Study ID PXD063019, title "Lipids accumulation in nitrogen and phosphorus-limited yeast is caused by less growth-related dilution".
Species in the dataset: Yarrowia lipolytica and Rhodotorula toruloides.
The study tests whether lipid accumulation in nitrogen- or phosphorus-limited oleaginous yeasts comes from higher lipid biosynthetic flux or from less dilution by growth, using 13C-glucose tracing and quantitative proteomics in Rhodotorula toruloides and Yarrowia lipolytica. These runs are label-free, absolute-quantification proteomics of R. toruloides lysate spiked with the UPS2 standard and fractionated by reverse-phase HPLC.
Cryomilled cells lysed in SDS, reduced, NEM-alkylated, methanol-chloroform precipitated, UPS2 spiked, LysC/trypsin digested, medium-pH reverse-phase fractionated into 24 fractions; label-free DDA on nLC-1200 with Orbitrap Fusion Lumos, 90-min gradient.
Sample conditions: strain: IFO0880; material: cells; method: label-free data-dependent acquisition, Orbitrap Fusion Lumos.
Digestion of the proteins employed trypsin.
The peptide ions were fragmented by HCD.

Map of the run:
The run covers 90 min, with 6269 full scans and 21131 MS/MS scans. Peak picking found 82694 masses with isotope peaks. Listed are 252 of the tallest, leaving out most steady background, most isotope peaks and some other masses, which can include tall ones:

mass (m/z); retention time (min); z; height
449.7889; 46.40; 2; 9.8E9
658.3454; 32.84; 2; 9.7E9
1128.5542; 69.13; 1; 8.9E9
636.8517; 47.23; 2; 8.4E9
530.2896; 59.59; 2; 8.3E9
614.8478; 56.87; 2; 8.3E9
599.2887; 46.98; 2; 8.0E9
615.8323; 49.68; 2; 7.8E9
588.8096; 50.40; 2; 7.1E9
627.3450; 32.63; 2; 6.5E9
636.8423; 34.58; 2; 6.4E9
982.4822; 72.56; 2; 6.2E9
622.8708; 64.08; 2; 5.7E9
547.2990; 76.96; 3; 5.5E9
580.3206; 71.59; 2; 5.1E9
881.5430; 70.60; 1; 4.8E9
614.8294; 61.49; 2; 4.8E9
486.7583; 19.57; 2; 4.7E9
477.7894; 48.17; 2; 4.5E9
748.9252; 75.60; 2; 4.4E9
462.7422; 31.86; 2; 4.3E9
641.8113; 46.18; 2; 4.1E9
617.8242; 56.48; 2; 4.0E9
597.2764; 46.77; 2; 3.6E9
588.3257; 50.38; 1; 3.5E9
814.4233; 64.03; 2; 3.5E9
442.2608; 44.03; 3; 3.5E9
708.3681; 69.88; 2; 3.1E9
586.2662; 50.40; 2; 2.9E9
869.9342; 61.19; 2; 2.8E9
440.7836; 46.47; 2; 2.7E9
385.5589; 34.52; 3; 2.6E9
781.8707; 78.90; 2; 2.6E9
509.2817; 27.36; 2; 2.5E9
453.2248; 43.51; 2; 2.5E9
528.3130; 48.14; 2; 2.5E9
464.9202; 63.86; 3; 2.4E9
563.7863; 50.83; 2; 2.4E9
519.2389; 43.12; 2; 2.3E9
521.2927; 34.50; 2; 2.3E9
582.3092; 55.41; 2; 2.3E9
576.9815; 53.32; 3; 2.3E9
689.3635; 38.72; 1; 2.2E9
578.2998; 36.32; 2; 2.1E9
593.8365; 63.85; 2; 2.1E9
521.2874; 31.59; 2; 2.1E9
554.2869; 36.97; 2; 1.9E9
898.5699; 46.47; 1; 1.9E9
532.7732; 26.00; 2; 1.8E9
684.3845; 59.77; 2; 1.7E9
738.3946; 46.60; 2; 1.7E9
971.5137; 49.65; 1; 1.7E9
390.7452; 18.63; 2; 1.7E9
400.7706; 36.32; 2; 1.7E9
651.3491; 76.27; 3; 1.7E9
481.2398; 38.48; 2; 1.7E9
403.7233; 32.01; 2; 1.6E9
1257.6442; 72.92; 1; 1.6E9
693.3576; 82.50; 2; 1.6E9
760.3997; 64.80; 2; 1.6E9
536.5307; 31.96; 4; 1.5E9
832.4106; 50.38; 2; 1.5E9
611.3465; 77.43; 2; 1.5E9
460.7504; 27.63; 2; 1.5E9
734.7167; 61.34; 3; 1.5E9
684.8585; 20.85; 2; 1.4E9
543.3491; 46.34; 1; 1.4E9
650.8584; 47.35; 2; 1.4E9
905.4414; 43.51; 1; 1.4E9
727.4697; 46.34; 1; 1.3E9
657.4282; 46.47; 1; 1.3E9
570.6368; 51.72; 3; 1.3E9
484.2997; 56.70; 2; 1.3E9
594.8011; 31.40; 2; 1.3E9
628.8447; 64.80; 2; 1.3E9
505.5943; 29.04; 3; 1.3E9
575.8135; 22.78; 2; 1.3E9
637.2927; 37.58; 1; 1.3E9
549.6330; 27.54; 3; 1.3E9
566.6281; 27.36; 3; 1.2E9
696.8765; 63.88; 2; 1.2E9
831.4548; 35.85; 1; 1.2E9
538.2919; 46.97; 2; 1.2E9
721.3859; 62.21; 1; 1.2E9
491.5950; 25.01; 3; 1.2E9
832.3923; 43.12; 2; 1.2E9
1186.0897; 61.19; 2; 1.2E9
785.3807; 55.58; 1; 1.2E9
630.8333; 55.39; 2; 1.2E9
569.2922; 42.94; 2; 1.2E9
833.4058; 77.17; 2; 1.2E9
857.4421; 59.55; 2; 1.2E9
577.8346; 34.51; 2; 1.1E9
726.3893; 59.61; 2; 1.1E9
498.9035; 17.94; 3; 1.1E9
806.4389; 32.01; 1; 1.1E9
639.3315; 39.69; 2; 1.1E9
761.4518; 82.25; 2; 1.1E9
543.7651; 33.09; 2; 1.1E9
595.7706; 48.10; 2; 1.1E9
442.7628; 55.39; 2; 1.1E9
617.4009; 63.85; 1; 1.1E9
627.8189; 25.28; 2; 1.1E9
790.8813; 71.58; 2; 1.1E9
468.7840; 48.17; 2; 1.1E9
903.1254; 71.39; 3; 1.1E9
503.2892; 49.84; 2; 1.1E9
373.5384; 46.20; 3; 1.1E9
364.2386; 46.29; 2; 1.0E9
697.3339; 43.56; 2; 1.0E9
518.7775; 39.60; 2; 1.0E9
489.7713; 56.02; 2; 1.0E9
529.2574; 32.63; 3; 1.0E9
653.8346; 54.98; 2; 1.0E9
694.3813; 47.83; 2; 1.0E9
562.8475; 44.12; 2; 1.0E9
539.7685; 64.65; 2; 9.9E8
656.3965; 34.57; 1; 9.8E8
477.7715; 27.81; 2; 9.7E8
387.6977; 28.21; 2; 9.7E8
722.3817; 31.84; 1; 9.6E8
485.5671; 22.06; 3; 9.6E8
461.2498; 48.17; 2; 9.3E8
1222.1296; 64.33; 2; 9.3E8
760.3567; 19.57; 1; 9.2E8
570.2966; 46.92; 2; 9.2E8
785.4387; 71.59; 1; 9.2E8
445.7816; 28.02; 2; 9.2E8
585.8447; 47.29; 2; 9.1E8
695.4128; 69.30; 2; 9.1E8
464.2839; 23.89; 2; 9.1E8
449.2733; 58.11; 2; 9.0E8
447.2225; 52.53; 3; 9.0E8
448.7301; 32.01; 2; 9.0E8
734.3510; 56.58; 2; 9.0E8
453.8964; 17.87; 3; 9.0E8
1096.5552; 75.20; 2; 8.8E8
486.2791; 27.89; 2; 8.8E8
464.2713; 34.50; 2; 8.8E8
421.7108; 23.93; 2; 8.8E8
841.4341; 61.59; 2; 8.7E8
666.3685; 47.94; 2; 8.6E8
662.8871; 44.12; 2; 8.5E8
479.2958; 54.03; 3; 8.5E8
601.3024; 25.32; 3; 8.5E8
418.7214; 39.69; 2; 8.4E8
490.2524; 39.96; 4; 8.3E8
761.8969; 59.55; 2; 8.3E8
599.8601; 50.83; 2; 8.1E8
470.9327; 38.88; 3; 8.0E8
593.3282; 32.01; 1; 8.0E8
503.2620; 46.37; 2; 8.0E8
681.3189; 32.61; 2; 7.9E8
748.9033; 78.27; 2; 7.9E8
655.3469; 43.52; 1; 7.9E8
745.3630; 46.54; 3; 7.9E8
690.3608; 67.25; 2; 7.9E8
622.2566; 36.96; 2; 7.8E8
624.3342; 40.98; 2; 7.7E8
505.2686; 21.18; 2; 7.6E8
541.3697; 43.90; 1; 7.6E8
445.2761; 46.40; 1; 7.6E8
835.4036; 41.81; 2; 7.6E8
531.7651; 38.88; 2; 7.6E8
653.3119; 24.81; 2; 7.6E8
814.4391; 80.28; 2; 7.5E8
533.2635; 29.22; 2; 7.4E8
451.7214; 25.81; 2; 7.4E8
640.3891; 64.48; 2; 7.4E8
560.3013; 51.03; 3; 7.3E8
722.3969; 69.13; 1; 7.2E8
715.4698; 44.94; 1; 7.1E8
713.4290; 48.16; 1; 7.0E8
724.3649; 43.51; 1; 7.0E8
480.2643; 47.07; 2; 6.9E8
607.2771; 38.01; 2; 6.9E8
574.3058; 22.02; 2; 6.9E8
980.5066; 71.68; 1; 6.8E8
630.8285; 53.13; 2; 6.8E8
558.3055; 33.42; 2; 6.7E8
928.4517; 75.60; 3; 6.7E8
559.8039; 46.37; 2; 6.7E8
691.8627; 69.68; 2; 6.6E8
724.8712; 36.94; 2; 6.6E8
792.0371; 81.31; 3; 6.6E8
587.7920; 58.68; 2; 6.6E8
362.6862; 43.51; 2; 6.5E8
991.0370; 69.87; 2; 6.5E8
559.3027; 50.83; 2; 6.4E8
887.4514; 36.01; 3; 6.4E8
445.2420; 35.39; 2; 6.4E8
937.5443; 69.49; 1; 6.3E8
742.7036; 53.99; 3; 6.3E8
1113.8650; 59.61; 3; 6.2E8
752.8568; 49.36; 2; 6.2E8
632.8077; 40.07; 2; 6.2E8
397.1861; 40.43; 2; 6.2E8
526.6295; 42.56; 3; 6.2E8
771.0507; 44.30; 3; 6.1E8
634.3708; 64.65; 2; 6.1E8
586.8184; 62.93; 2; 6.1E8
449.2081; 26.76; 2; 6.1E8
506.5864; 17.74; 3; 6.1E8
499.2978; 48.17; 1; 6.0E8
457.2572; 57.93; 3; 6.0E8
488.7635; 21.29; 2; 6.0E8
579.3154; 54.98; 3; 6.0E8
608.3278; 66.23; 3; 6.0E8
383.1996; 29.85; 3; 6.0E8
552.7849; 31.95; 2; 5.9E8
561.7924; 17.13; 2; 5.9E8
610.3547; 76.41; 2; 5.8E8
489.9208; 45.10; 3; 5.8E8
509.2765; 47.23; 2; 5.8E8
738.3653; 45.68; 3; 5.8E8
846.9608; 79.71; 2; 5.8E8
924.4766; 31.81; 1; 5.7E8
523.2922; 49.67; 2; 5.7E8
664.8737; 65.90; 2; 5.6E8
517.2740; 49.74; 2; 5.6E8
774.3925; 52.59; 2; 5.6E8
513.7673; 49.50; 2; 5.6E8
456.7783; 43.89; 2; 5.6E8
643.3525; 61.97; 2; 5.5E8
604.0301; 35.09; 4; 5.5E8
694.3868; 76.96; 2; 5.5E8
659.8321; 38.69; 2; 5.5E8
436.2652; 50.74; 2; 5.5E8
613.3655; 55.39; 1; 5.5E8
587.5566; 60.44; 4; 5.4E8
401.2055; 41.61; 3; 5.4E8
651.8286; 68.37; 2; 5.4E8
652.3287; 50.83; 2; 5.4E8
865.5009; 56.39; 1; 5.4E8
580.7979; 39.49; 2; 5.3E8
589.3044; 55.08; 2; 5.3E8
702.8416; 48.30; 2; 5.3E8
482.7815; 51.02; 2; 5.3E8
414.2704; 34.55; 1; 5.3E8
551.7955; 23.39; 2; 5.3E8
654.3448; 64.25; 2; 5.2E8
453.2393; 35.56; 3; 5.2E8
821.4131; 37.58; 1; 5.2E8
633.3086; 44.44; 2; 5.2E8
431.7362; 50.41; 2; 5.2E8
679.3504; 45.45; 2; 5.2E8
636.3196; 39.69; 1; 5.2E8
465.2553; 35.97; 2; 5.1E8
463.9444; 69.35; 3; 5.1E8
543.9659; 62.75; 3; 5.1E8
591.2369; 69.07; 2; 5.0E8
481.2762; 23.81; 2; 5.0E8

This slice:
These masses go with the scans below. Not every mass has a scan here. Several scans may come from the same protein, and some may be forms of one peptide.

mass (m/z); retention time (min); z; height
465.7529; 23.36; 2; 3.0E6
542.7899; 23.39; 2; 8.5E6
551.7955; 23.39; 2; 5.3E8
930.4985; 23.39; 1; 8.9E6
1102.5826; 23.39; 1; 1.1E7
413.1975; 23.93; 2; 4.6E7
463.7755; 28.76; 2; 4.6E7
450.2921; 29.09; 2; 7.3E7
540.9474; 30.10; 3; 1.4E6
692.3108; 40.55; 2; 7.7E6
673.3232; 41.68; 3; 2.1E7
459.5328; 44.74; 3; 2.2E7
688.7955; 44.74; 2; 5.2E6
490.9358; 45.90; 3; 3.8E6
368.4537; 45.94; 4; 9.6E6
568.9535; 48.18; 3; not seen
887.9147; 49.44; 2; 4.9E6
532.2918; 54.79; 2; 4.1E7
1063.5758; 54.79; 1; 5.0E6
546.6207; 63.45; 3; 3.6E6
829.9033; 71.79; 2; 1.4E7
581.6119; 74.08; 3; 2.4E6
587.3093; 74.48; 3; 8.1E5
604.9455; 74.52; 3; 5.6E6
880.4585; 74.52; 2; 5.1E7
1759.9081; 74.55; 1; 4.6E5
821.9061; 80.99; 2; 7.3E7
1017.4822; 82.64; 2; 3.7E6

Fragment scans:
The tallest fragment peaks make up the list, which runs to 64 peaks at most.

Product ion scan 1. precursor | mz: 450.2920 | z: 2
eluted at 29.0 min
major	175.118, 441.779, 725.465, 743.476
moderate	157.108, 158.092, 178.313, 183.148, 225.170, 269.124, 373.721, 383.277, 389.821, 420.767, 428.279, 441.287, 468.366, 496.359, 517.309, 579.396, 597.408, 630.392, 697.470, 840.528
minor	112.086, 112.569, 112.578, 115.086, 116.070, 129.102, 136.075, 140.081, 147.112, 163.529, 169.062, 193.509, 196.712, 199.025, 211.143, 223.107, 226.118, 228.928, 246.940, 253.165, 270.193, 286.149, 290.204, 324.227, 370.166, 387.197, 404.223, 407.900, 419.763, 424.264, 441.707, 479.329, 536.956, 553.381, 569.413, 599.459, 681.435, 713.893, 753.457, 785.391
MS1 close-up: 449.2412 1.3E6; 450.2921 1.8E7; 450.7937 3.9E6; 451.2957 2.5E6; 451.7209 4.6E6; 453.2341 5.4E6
Top hit: RLLLTQR
Assignment confidence: 98%
Matched peaks:
175.118 y1
404.223 y3
517.309 y4
630.392 y5
743.476 y6
270.193 b2
383.277 b3
496.359 b4
597.408 b5
725.465 b6
157.108 y1-H2O
158.092 y1-NH3
286.149 y2-NH3
387.197 y3-NH3
253.165 b2-NH3
479.329 b4-NH3
579.396 b5-H2O
290.204 b5-H2O++
468.366 a4
569.413 a5
697.470 a6
441.287 parent-H2O++
441.779 parent-NH3++
112.086 imm. R-NH3

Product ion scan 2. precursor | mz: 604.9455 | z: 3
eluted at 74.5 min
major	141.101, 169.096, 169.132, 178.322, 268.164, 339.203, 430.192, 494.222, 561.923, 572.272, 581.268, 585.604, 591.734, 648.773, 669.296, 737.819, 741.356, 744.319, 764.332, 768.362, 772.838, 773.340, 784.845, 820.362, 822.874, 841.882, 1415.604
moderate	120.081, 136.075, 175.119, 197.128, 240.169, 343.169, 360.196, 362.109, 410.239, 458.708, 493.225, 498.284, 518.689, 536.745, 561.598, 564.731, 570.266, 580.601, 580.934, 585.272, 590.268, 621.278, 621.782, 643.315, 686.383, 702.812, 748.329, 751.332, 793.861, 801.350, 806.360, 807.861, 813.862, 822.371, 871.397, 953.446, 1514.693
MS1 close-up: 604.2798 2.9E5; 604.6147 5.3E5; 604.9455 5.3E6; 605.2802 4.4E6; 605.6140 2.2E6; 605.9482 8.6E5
Top hit: unknown

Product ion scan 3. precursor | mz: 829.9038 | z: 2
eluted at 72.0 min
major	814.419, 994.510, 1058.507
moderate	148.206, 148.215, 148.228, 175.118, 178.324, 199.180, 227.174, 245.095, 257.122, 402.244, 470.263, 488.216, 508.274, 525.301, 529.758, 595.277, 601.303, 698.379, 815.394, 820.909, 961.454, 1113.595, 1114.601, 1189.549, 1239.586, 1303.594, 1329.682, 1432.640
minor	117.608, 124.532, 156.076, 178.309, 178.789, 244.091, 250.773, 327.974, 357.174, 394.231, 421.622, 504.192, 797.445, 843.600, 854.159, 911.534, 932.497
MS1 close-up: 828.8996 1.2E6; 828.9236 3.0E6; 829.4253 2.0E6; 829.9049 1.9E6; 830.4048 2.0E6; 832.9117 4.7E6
Top hit: LLENMPM[Oxidation]PWEQVR
Assignment confidence: 99%
Matched peaks:
175.118 y1
402.244 y3
814.419 y6
961.454 y7
1058.507 y8
529.758 y8++
1189.549 y9
595.277 y9++
1303.594 y10
1432.640 y11
227.174 b2
470.263 b4
601.303 b5
994.510 y8-CH4SO
1239.586 y10-CH4SO
199.180 a2
820.909 parent-H2O++
244.091 int(EN)
245.095 int(PM[Oxidation])
357.174 int(LEN)
488.216 int(LENM)

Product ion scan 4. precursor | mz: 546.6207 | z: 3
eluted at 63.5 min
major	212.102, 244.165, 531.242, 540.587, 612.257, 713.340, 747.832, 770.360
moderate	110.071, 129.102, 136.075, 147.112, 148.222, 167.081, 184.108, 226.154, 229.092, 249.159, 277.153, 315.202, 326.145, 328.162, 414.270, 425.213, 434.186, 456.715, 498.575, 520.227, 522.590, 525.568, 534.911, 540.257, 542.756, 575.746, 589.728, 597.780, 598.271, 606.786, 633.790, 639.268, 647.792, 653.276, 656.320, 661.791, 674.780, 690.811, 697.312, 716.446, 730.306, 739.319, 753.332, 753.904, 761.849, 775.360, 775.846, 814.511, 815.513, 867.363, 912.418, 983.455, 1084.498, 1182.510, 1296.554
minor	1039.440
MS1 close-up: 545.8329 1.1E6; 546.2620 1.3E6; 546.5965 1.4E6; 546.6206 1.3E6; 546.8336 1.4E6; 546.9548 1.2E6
Top hit: MPSRFPPAVFYTPK
Assignment confidence: 60%
Other contenders: something unlisted, 40%
Matched peaks:
147.112 y1
244.165 y2
753.904 y13++
129.102 y1-H2O
226.154 y2-H2O
136.075 imm. Y

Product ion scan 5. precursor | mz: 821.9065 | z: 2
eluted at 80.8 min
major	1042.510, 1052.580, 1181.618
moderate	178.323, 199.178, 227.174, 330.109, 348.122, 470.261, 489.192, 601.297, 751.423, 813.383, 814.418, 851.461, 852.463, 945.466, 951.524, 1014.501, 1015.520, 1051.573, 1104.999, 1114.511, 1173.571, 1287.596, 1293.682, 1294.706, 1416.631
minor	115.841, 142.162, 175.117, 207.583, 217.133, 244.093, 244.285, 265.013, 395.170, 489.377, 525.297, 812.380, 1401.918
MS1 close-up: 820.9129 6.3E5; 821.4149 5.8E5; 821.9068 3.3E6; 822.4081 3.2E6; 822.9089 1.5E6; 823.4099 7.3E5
Relative to scan 3, the neutral mass is about 15.99 Da lighter. Shared peaks include that scan's b2, b4, b5, y1 and y6. Shifted by that mass: scan 3's y7 to 945.466, y8 to 1042.510, y9 to 1173.571, y10 to 1287.596, y11 to 1416.631.
Top hit: LLENMPMPWEQVR
Assignment confidence: 99%
Matched peaks:
175.117 y1
814.418 y6
945.466 y7
1042.510 y8
1173.571 y9
1287.596 y10
1416.631 y11
227.174 b2
470.261 b4
601.297 b5
812.380 b7-NH3
199.178 a2
813.383 parent-NH3++
244.093 int(EN)

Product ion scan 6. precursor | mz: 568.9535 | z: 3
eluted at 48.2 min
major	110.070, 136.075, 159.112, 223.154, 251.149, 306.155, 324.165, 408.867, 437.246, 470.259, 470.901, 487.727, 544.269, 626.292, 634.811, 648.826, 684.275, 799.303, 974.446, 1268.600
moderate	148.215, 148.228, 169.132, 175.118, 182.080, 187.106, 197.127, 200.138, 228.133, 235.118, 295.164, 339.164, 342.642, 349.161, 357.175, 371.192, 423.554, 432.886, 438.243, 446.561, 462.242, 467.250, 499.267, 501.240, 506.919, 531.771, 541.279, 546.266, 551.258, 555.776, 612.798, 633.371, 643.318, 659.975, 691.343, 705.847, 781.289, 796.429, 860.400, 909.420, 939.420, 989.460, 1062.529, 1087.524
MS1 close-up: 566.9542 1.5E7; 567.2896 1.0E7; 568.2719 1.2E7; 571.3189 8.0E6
Top hit: SVHIPVYHEPHNLY
Assignment confidence: 99%
Matched peaks:
182.080 y1
295.164 y2
546.266 y4
643.318 y5
909.420 y7
1268.600 y10
634.811 y10++
691.343 y11++
506.919 y12+++
187.106 b2
324.165 b3
437.246 b4
633.371 b6
796.429 b7
467.250 b8++
1062.529 b9
531.771 b9++
648.826 b11++
705.847 b12++
626.292 y5-NH3
306.155 b3-H2O
159.112 a2
169.132 int(PV-CO)
197.127 int(PV)
200.138 int(NL-CO)
223.154 int(HI-CO)
228.133 int(NL)
235.118 int(PH)
251.149 int(HI)
349.161 int(PHN)
462.242 int(PHNL)
110.070 imm. H
136.075 imm. Y

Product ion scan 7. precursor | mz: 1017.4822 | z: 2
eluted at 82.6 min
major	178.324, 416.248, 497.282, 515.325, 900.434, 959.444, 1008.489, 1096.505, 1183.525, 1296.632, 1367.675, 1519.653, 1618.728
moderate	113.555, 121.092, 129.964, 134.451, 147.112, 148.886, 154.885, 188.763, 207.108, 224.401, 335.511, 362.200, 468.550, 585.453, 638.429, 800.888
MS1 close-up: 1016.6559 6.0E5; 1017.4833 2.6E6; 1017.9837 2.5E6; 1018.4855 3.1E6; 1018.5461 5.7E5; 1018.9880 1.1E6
Top hit: not identified

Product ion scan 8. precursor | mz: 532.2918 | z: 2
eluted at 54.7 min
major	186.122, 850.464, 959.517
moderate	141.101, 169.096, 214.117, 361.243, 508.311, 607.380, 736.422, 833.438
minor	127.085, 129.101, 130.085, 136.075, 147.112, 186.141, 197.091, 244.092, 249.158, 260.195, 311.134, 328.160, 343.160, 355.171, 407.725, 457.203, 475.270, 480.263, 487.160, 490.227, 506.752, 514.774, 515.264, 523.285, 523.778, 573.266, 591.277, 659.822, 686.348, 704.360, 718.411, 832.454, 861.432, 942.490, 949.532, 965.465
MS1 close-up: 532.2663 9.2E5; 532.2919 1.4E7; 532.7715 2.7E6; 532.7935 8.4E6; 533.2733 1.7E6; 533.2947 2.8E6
Top hit: NVNEVFTLK
Assignment confidence: 99%
Matched peaks:
147.112 y1
260.195 y2
361.243 y3
508.311 y4
607.380 y5
736.422 y6
850.464 y7
949.532 y8
475.270 y8++
214.117 b2
328.160 b3
457.203 b4
129.101 y1-H2O
130.085 y1-NH3
718.411 y6-H2O
832.454 y7-H2O
833.438 y7-NH3
197.091 b2-NH3
311.134 b3-NH3
186.122 a2
523.285 parent-H2O++
523.778 parent-NH3++
244.092 int(NE)
343.160 int(VNE)
490.227 int(NEVF)

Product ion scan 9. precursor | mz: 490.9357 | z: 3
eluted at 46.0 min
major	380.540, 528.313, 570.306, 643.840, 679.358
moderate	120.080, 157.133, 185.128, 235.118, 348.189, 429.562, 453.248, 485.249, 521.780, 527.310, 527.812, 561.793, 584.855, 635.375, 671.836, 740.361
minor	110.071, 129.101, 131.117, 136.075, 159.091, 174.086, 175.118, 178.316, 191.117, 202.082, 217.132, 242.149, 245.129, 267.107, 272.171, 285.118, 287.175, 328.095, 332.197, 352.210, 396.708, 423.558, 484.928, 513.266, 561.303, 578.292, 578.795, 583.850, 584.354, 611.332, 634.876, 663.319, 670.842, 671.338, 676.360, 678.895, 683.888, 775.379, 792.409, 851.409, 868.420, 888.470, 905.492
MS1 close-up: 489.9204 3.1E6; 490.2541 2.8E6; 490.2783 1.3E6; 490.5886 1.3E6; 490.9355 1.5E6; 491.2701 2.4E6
Top hit: IAFPHLYNSRPR
Assignment confidence: 99%
Matched peaks:
175.118 y1
272.171 y2
792.409 y6
396.708 y6++
905.492 y7
453.248 y7++
521.780 y8++
570.306 y9++
380.540 y9+++
643.840 y10++
429.562 y10+++
679.358 y11++
185.128 b2
332.197 b3
611.332 y5-H2O
775.379 y6-NH3
888.470 y7-NH3
561.303 y9-H2O++
561.793 y9-NH3++
670.842 y11-NH3++
513.266 b9-H2O++
157.133 a2
484.928 parent-H2O+++
174.086 int(NS-CO)
202.082 int(NS)
217.132 int(FP-CO)
235.118 int(PH)
245.129 int(FP)
110.071 imm. H
120.080 imm. F
136.075 imm. Y
671.338 y11-NH3++ isotope

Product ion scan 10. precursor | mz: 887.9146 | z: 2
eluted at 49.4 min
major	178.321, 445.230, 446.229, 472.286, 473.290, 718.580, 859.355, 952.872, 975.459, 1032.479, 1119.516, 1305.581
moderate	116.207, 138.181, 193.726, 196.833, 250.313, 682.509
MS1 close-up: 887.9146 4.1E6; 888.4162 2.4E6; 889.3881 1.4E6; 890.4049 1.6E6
Top hit: GGGLGQWSGPAGGNSPYGR
Assignment confidence: 60%
Other contenders: something unlisted, 40%
Matched peaks:
975.459 y10
1032.479 y11
1119.516 y12
1305.581 y13

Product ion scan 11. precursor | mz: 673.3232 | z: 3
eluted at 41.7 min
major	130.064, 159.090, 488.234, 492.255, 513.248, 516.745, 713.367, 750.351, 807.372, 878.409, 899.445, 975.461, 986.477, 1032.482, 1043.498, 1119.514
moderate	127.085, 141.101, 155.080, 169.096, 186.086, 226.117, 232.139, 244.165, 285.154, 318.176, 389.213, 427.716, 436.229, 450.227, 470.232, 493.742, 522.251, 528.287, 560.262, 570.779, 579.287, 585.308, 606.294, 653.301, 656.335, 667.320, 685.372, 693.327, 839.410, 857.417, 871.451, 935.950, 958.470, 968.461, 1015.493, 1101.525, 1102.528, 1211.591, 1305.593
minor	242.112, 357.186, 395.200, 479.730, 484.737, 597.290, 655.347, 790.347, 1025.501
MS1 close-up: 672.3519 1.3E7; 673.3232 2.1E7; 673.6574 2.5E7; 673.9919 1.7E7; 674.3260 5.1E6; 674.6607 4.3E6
Top hit: SRGGGLGQWSGPAGGNSPYGR
Assignment confidence: 99%
Matched peaks:
232.139 y2
395.200 y3
492.255 y4
579.287 y5
693.327 y6
750.351 y7
807.372 y8
878.409 y9
975.461 y10
488.234 y10++
1032.482 y11
516.745 y11++
1119.514 y12
560.262 y12++
1305.593 y13
653.301 y13++
528.287 b6
585.308 b7
713.367 b8
357.186 b8++
899.445 b9
450.227 b9++
986.477 b10
493.742 b10++
1043.498 b11
522.251 b11++
570.779 b12++
1211.591 b13
606.294 b13++
790.347 y8-NH3
968.461 b10-H2O
484.737 b10-H2O++
513.248 b11-H2O++
597.290 b13-H2O++
685.372 a8
871.451 a9
667.320 parent-H2O+++
127.085 int(GP-CO)
141.101 int(PA-CO)
155.080 int(GP)
169.096 int(PA)
186.086 int(GQ)
226.117 int(GPA)
242.112 int(SGP)
285.154 int(GGGL)
159.090 imm. W

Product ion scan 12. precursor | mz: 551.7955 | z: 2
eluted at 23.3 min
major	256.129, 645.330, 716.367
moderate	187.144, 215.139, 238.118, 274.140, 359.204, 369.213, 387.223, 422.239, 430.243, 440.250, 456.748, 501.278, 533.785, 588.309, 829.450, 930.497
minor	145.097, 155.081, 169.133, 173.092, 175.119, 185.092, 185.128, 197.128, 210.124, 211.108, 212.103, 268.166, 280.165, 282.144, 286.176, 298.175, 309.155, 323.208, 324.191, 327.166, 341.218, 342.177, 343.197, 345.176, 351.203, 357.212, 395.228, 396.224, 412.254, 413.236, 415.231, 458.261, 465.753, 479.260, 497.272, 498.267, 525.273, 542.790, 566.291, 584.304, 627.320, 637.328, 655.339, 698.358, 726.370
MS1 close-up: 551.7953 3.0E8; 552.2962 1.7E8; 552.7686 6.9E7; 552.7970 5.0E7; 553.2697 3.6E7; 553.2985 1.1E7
Top hit: ATTLAGSAAPSR
Assignment confidence: 99%
Matched peaks:
175.119 y1
359.204 y3
430.243 y4
501.278 y5
588.309 y6
645.330 y7
716.367 y8
829.450 y9
415.231 y9++
930.497 y10
465.753 y10++
173.092 b2
274.140 b3
387.223 b4
458.261 b5
342.177 y3-NH3
627.320 y7-H2O
698.358 y8-H2O
456.748 y10-H2O++
155.081 b2-H2O
256.129 b3-H2O
369.213 b4-H2O
440.250 b5-H2O
497.272 b6-H2O
584.304 b7-H2O
655.339 b8-H2O
145.097 a2
542.790 parent-H2O++
185.092 int(PS)
185.128 int(LA)
187.144 int(TL-CO)
197.128 int(TL-H2O)
215.139 int(TL)
268.166 int(TLA-H2O)
286.176 int(TLA)
327.166 int(SAAP)
343.197 int(TLAG)

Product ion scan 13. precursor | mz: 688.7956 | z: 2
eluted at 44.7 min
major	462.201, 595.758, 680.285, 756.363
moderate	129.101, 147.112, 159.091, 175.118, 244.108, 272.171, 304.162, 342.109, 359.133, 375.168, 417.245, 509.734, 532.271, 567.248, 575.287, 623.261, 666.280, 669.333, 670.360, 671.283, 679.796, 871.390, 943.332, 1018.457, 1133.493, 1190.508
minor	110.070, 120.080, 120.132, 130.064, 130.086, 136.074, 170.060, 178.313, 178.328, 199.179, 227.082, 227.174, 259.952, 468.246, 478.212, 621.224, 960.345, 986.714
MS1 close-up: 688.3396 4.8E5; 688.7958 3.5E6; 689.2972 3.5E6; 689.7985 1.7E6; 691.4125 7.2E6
Top hit: WGDFDSHDIER
Assignment confidence: 99%
Matched peaks:
175.118 y1
304.162 y2
417.245 y3
532.271 y4
669.333 y5
756.363 y6
871.390 y7
1018.457 y8
509.734 y8++
1133.493 y9
567.248 y9++
1190.508 y10
595.758 y10++
244.108 b2
359.133 b3
621.224 b5
960.345 b8
679.796 parent-H2O++
680.285 parent-NH3++
110.070 imm. H
120.080 imm. F
159.091 imm. W

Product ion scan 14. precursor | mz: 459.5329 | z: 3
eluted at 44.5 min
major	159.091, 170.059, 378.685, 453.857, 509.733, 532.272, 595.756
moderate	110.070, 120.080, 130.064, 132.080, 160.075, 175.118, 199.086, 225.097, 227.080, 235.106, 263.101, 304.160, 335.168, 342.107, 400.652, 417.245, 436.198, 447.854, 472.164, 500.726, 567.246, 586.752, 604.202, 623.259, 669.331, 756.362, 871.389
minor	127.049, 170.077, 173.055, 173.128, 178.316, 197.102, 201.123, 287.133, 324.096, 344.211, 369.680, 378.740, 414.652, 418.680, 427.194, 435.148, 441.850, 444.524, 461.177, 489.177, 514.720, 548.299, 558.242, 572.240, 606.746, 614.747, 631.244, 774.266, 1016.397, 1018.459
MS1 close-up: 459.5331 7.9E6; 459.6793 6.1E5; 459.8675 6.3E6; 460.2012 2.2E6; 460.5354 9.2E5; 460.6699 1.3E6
Same neutral mass as scan 13, in a different charge state and at about the same time. Shared peaks include scan 13's y4, y5, y6, y7, y8, y8++, y9++ and y10++.
Top hit: WGDFDSHDIER
Assignment confidence: 99%
Matched peaks:
175.118 y1
304.160 y2
417.245 y3
532.272 y4
669.331 y5
335.168 y5++
756.362 y6
378.685 y6++
871.389 y7
436.198 y7++
1018.459 y8
509.733 y8++
567.246 y9++
595.756 y10++
287.133 y2-NH3
369.680 y6-H2O++
427.194 y7-H2O++
500.726 y8-H2O++
558.242 y9-H2O++
586.752 y10-H2O++
453.857 parent-NH3+++
173.055 int(GD)
197.102 int(SH-CO)
225.097 int(SH)
235.106 int(DF-CO)
263.101 int(DF)
435.148 int(GDFD)
110.070 imm. H
120.080 imm. F
159.091 imm. W

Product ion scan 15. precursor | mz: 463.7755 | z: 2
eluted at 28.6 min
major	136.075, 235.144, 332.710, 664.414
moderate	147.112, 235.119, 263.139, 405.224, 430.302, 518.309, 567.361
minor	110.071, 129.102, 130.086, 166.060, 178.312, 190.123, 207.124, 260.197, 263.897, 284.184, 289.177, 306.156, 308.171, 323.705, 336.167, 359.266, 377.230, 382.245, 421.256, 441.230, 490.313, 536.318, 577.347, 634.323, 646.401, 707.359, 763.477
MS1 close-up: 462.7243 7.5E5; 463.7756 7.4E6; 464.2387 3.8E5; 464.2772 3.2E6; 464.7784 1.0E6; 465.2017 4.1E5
Top hit: YVPHAVLK
Assignment confidence: 99%
Matched peaks:
147.112 y1
260.197 y2
359.266 y3
430.302 y4
567.361 y5
284.184 y5++
664.414 y6
332.710 y6++
763.477 y7
382.245 y7++
263.139 b2
129.102 y1-H2O
130.086 y1-NH3
235.144 a2
207.124 int(PH-CO)
235.119 int(PH)
306.156 int(PHA)
308.171 int(HAV)
405.224 int(VPHA)
421.256 int(HAVL)
518.309 int(PHAVL)
110.071 imm. H
136.075 imm. Y

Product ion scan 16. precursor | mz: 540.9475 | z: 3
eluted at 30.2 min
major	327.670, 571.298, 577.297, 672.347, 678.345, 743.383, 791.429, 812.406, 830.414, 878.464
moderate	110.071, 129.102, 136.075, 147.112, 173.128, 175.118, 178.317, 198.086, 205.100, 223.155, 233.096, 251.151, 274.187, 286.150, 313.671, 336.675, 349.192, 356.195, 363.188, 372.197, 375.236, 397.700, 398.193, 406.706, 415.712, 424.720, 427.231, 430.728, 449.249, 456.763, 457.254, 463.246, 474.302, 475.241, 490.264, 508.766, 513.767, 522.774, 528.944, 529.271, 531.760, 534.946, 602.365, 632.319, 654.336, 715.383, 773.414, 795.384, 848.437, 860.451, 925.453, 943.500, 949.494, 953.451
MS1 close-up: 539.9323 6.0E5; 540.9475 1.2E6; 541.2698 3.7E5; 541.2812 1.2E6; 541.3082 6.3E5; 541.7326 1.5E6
Top hit: RNSVNTASLTSSEVR
Assignment confidence: 99%
Matched peaks:
175.118 y1
274.187 y2
490.264 y4
577.297 y5
678.345 y6
791.429 y7
878.464 y8
949.494 y9
457.254 b4
571.298 b5
286.150 b5++
672.347 b6
336.675 b6++
743.383 b7
372.197 b7++
830.414 b8
415.712 b8++
943.500 b9
522.774 b10++
773.414 y7-H2O
860.451 y8-H2O
430.728 y8-H2O++
654.336 b6-H2O
327.670 b6-H2O++
363.188 b7-H2O++
812.406 b8-H2O
406.706 b8-H2O++
463.246 b9-H2O++
513.767 b10-H2O++
715.383 a7
534.946 parent-H2O+++

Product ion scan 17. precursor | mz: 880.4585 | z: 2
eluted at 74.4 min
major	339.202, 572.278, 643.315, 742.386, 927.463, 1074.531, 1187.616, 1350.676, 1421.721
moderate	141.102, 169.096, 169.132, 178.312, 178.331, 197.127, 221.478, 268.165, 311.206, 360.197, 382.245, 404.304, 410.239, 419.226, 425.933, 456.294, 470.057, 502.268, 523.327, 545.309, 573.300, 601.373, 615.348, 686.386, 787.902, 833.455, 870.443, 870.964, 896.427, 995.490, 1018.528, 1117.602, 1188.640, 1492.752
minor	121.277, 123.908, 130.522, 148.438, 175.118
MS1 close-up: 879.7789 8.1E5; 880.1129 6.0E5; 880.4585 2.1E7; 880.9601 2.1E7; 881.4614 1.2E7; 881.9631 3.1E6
Top hit: APVAAYLFGQVAPDNAR
Assignment confidence: 99%
Matched peaks:
175.118 y1
360.197 y3
572.278 y5
643.315 y6
742.386 y7
870.443 y8
927.463 y9
1074.531 y10
1187.616 y11
1350.676 y12
1421.721 y13
1492.752 y14
169.096 b2
268.165 b3
339.202 b4
410.239 b5
573.300 b6
686.386 b7
833.455 b8
1018.528 b10
1117.602 b11
1188.640 b12
787.902 y15-NH3++
141.102 a2
311.206 a4
382.245 a5
545.309 a6
169.132 int(PV-CO)
197.127 int(PV)
419.226 int(AAYL)
502.268 int(PVAAY)
615.348 int(PVAAYL)

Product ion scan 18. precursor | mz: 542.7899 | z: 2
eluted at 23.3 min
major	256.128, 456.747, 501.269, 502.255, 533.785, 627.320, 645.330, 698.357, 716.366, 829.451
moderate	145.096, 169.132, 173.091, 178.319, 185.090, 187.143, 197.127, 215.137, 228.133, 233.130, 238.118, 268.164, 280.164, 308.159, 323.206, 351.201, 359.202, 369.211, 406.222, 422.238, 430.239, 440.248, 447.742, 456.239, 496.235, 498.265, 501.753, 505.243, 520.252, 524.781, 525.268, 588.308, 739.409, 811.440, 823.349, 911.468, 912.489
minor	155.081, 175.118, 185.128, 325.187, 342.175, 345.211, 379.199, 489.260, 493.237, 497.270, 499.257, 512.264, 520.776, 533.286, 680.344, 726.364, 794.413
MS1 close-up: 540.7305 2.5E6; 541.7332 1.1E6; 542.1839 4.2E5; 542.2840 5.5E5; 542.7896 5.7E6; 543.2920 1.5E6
Against scan 12, the neutral mass is about 18.01 Da lighter. The peaks in common include that scan's b2, y1, y3, y4, y6, y7, y8 and y9. Moved by the same mass, divided by the ion's charge: that scan's b3 to 256.128, b4 to 369.211, b5 to 440.248, y10 to 912.489, y10++ to 456.747.
Top hit: ATT[Dehydrated]LAGSAAPSR
Assignment confidence: 90%
Matched peaks:
175.118 y1
359.202 y3
430.239 y4
588.308 y6
645.330 y7
716.366 y8
829.451 y9
912.489 y10
456.747 y10++
173.091 b2
256.128 b3
369.211 b4
440.248 b5
497.270 b6
342.175 y3-NH3
627.320 y7-H2O
698.357 y8-H2O
811.440 y9-H2O
406.222 y9-H2O++
447.742 y10-H2O++
498.265 y11-H2O++
155.081 b2-H2O
238.118 b3-H2O
351.201 b4-H2O
422.238 b5-H2O
145.096 a2
228.133 a3
533.785 parent-H2O++
169.132 int(T[Dehydrated]L-CO)
185.090 int(TT[Dehydrated])
185.128 int(LA)
197.127 int(T[Dehydrated]L)
268.164 int(T[Dehydrated]LA)
325.187 int(T[Dehydrated]LAG)

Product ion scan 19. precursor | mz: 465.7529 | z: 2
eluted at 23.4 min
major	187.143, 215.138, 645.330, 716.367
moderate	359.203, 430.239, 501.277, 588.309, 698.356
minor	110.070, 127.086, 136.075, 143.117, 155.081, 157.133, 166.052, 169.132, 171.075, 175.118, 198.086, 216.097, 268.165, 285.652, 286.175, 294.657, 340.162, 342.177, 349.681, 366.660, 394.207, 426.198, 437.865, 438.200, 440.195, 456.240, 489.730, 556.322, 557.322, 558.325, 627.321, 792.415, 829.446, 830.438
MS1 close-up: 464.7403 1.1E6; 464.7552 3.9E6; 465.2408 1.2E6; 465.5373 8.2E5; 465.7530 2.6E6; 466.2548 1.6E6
Relative to scan 12, this peptide measures about 172.09 Da lighter. The two peak together, so the shorter may have broken off the longer in the ion source. Shared peaks include that scan's y1, y3, y4, y5, y6, y7, y8 and y9. Moved by the same mass: that scan's b4 to 215.138 (b2 here), b5 to 286.175 (b3 here).
Top hit: TLAGSAAPSR
Assignment confidence: 99%
Matched peaks:
175.118 y1
359.203 y3
430.239 y4
501.277 y5
588.309 y6
294.657 y6++
645.330 y7
716.367 y8
829.446 y9
215.138 b2
286.175 b3
342.177 y3-NH3
285.652 y6-H2O++
627.321 y7-H2O
698.356 y8-H2O
349.681 y8-H2O++
268.165 b3-H2O
187.143 a2
198.086 int(AGS-H2O)
216.097 int(AGS)

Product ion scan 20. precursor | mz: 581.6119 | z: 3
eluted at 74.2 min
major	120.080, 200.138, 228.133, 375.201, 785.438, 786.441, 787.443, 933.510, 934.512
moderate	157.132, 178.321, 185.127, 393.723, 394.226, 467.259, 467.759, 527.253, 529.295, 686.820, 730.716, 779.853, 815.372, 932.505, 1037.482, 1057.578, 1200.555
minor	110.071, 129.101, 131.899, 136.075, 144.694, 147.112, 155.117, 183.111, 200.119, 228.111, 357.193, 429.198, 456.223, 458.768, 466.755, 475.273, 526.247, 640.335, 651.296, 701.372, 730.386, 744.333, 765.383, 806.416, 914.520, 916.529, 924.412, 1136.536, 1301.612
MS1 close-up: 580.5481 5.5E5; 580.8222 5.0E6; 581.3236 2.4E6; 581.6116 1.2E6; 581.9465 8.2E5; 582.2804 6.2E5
Top hit: LAADATYLDC[Nethylmaleimide]FRMK
Assignment confidence: 99%
Matched peaks:
147.112 y1
924.412 y6
1037.482 y7
1200.555 y8
1301.612 y9
651.296 y9++
686.820 y10++
744.333 y11++
779.853 y12++
815.372 y13++
185.127 b2
129.101 y1-H2O
157.132 a2
120.080 imm. F
136.075 imm. Y

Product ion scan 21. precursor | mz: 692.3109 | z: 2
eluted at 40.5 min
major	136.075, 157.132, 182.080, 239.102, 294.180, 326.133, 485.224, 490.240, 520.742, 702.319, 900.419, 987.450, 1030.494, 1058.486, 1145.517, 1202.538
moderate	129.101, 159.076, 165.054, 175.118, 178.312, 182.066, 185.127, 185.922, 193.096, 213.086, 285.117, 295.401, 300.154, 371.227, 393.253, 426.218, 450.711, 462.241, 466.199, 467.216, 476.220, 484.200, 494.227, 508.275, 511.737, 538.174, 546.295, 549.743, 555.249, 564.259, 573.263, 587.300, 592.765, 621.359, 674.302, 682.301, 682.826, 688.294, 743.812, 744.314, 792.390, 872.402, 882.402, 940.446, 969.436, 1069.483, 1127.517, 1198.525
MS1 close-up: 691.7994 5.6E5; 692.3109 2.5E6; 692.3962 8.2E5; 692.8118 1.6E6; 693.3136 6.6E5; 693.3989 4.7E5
Top hit: RFGEPDPTSASGY
Assignment confidence: 99%
Matched peaks:
182.080 y1
239.102 y2
326.133 y3
484.200 y5
682.301 y7
490.240 b4
702.319 b6
900.419 b8
450.711 b8++
987.450 b9
494.227 b9++
1058.486 b10
1145.517 b11
573.263 b11++
1202.538 b12
882.402 b8-H2O
969.436 b9-H2O
485.224 b9-H2O++
520.742 b10-H2O++
1127.517 b11-H2O
564.259 b11-H2O++
592.765 b12-H2O++
462.241 a4
1030.494 a10
159.076 int(SA)
213.086 int(PD)
136.075 imm. Y

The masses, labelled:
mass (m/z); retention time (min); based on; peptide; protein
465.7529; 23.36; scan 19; TLAGSAAPSR; BY PROTMAP: gi|472581777|gb|EMS19492.1| MFS transporter, sugar:H+ symporter [Rhodosporidium toruloides NP11] gi|647402513|emb|CDR48746.1| RHTO0S20e00496g1_1 [Rhodosporidium toruloides] (A0A0K3CUF1)
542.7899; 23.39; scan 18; ATT[Dehydrated]LAGSAAPSR; BY PROTMAP: gi|472581777|gb|EMS19492.1| MFS transporter, sugar:H+ symporter [Rhodosporidium toruloides NP11] gi|647402513|emb|CDR48746.1| RHTO0S20e00496g1_1 [Rhodosporidium toruloides] (A0A0K3CUF1)
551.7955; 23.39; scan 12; ATTLAGSAAPSR; BY PROTMAP: gi|472581777|gb|EMS19492.1| MFS transporter, sugar:H+ symporter [Rhodosporidium toruloides NP11] gi|647402513|emb|CDR48746.1| RHTO0S20e00496g1_1 [Rhodosporidium toruloides] (A0A0K3CUF1)
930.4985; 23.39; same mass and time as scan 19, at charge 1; TLAGSAAPSR; BY PROTMAP: gi|472581777|gb|EMS19492.1| MFS transporter, sugar:H+ symporter [Rhodosporidium toruloides NP11] gi|647402513|emb|CDR48746.1| RHTO0S20e00496g1_1 [Rhodosporidium toruloides] (A0A0K3CUF1)
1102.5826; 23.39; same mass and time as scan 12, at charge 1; ATTLAGSAAPSR; BY PROTMAP: gi|472581777|gb|EMS19492.1| MFS transporter, sugar:H+ symporter [Rhodosporidium toruloides NP11] gi|647402513|emb|CDR48746.1| RHTO0S20e00496g1_1 [Rhodosporidium toruloides] (A0A0K3CUF1)
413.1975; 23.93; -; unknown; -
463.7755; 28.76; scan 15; YVPHAVLK; PROCN (NUC071) domain-domain containing protein (A0A2T0A6H1)
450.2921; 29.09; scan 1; RLLLTQR; PROCN (NUC071) domain-domain containing protein (A0A2T0A6H1)
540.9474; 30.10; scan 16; RNSVNTASLTSSEVR; PROCN (NUC071) domain-domain containing protein (A0A2T0A6H1)
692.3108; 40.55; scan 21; RFGEPDPTSASGY; BY PROTMAP: gi|472581777|gb|EMS19492.1| MFS transporter, sugar:H+ symporter [Rhodosporidium toruloides NP11] gi|647402513|emb|CDR48746.1| RHTO0S20e00496g1_1 [Rhodosporidium toruloides] (A0A0K3CUF1)
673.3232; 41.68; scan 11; SRGGGLGQWSGPAGGNSPYGR; Mechanosensitive ion channel protein (A0A0K3CB35)
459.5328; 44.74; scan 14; WGDFDSHDIER; PROCN (NUC071) domain-domain containing protein (A0A2T0A6H1)
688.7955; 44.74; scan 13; WGDFDSHDIER; PROCN (NUC071) domain-domain containing protein (A0A2T0A6H1)
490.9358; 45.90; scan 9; IAFPHLYNSRPR; PROCN (NUC071) domain-domain containing protein (A0A2T0A6H1)
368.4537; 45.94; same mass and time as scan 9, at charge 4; IAFPHLYNSRPR; PROCN (NUC071) domain-domain containing protein (A0A2T0A6H1)
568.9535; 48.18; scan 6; SVHIPVYHEPHNLY; PROCN (NUC071) domain-domain containing protein (A0A2T0A6H1)
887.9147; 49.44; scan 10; GGGLGQWSGPAGGNSPYGR (uncertain); Mechanosensitive ion channel protein (A0A0K3CB35), if the peptide is right
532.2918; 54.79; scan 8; NVNEVFTLK; PROCN (NUC071) domain-domain containing protein (A0A2T0A6H1)
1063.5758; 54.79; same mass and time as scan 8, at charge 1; NVNEVFTLK; PROCN (NUC071) domain-domain containing protein (A0A2T0A6H1)
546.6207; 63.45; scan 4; MPSRFPPAVFYTPK (uncertain); PROCN (NUC071) domain-domain containing protein (A0A2T0A6H1), if the peptide is right
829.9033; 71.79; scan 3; LLENMPM[Oxidation]PWEQVR; PROCN (NUC071) domain-domain containing protein (A0A2T0A6H1)
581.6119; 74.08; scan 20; LAADATYLDC[Nethylmaleimide]FRMK; BY PROTMAP: gi|472581777|gb|EMS19492.1| MFS transporter, sugar:H+ symporter [Rhodosporidium toruloides NP11] gi|647402513|emb|CDR48746.1| RHTO0S20e00496g1_1 [Rhodosporidium toruloides] (A0A0K3CUF1)
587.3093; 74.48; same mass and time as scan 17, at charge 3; APVAAYLFGQVAPDNAR; PROCN (NUC071) domain-domain containing protein (A0A2T0A6H1)
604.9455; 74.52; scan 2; unknown; -
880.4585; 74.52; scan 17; APVAAYLFGQVAPDNAR; PROCN (NUC071) domain-domain containing protein (A0A2T0A6H1)
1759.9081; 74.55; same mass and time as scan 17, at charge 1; APVAAYLFGQVAPDNAR; PROCN (NUC071) domain-domain containing protein (A0A2T0A6H1)
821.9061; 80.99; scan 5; LLENMPMPWEQVR; PROCN (NUC071) domain-domain containing protein (A0A2T0A6H1)
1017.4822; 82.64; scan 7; unknown; -

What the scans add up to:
- Scans 1, 3, 5, 6, 8, 9, 13, 14, 15, 16 and 17: 9 peptides of PROCN (NUC071) domain-domain containing protein (AAT19DRAFT_15176, A0A2T0A6H1). These scans cover residues 70-90, 289-314, 869-875, 1188-1196, 1655-1665, 1981-1995 and 2109-2125 of its 2321 residues. Scan 4 may belong here too.
- Scans 12, 18, 19, 20 and 21: 4 peptides of BY PROTMAP: gi|472581777|gb|EMS19492.1| MFS transporter, sugar:H+ symporter [Rhodosporidium toruloides NP11] gi|647402513|emb|CDR48746.1| RHTO0S20e00496g1_1 [Rhodosporidium toruloides] (FGENESH: predicted gene_15.18, A0A0K3CUF1). These scans cover residues 13-24, 96-108 and 305-318 of its 578 residues.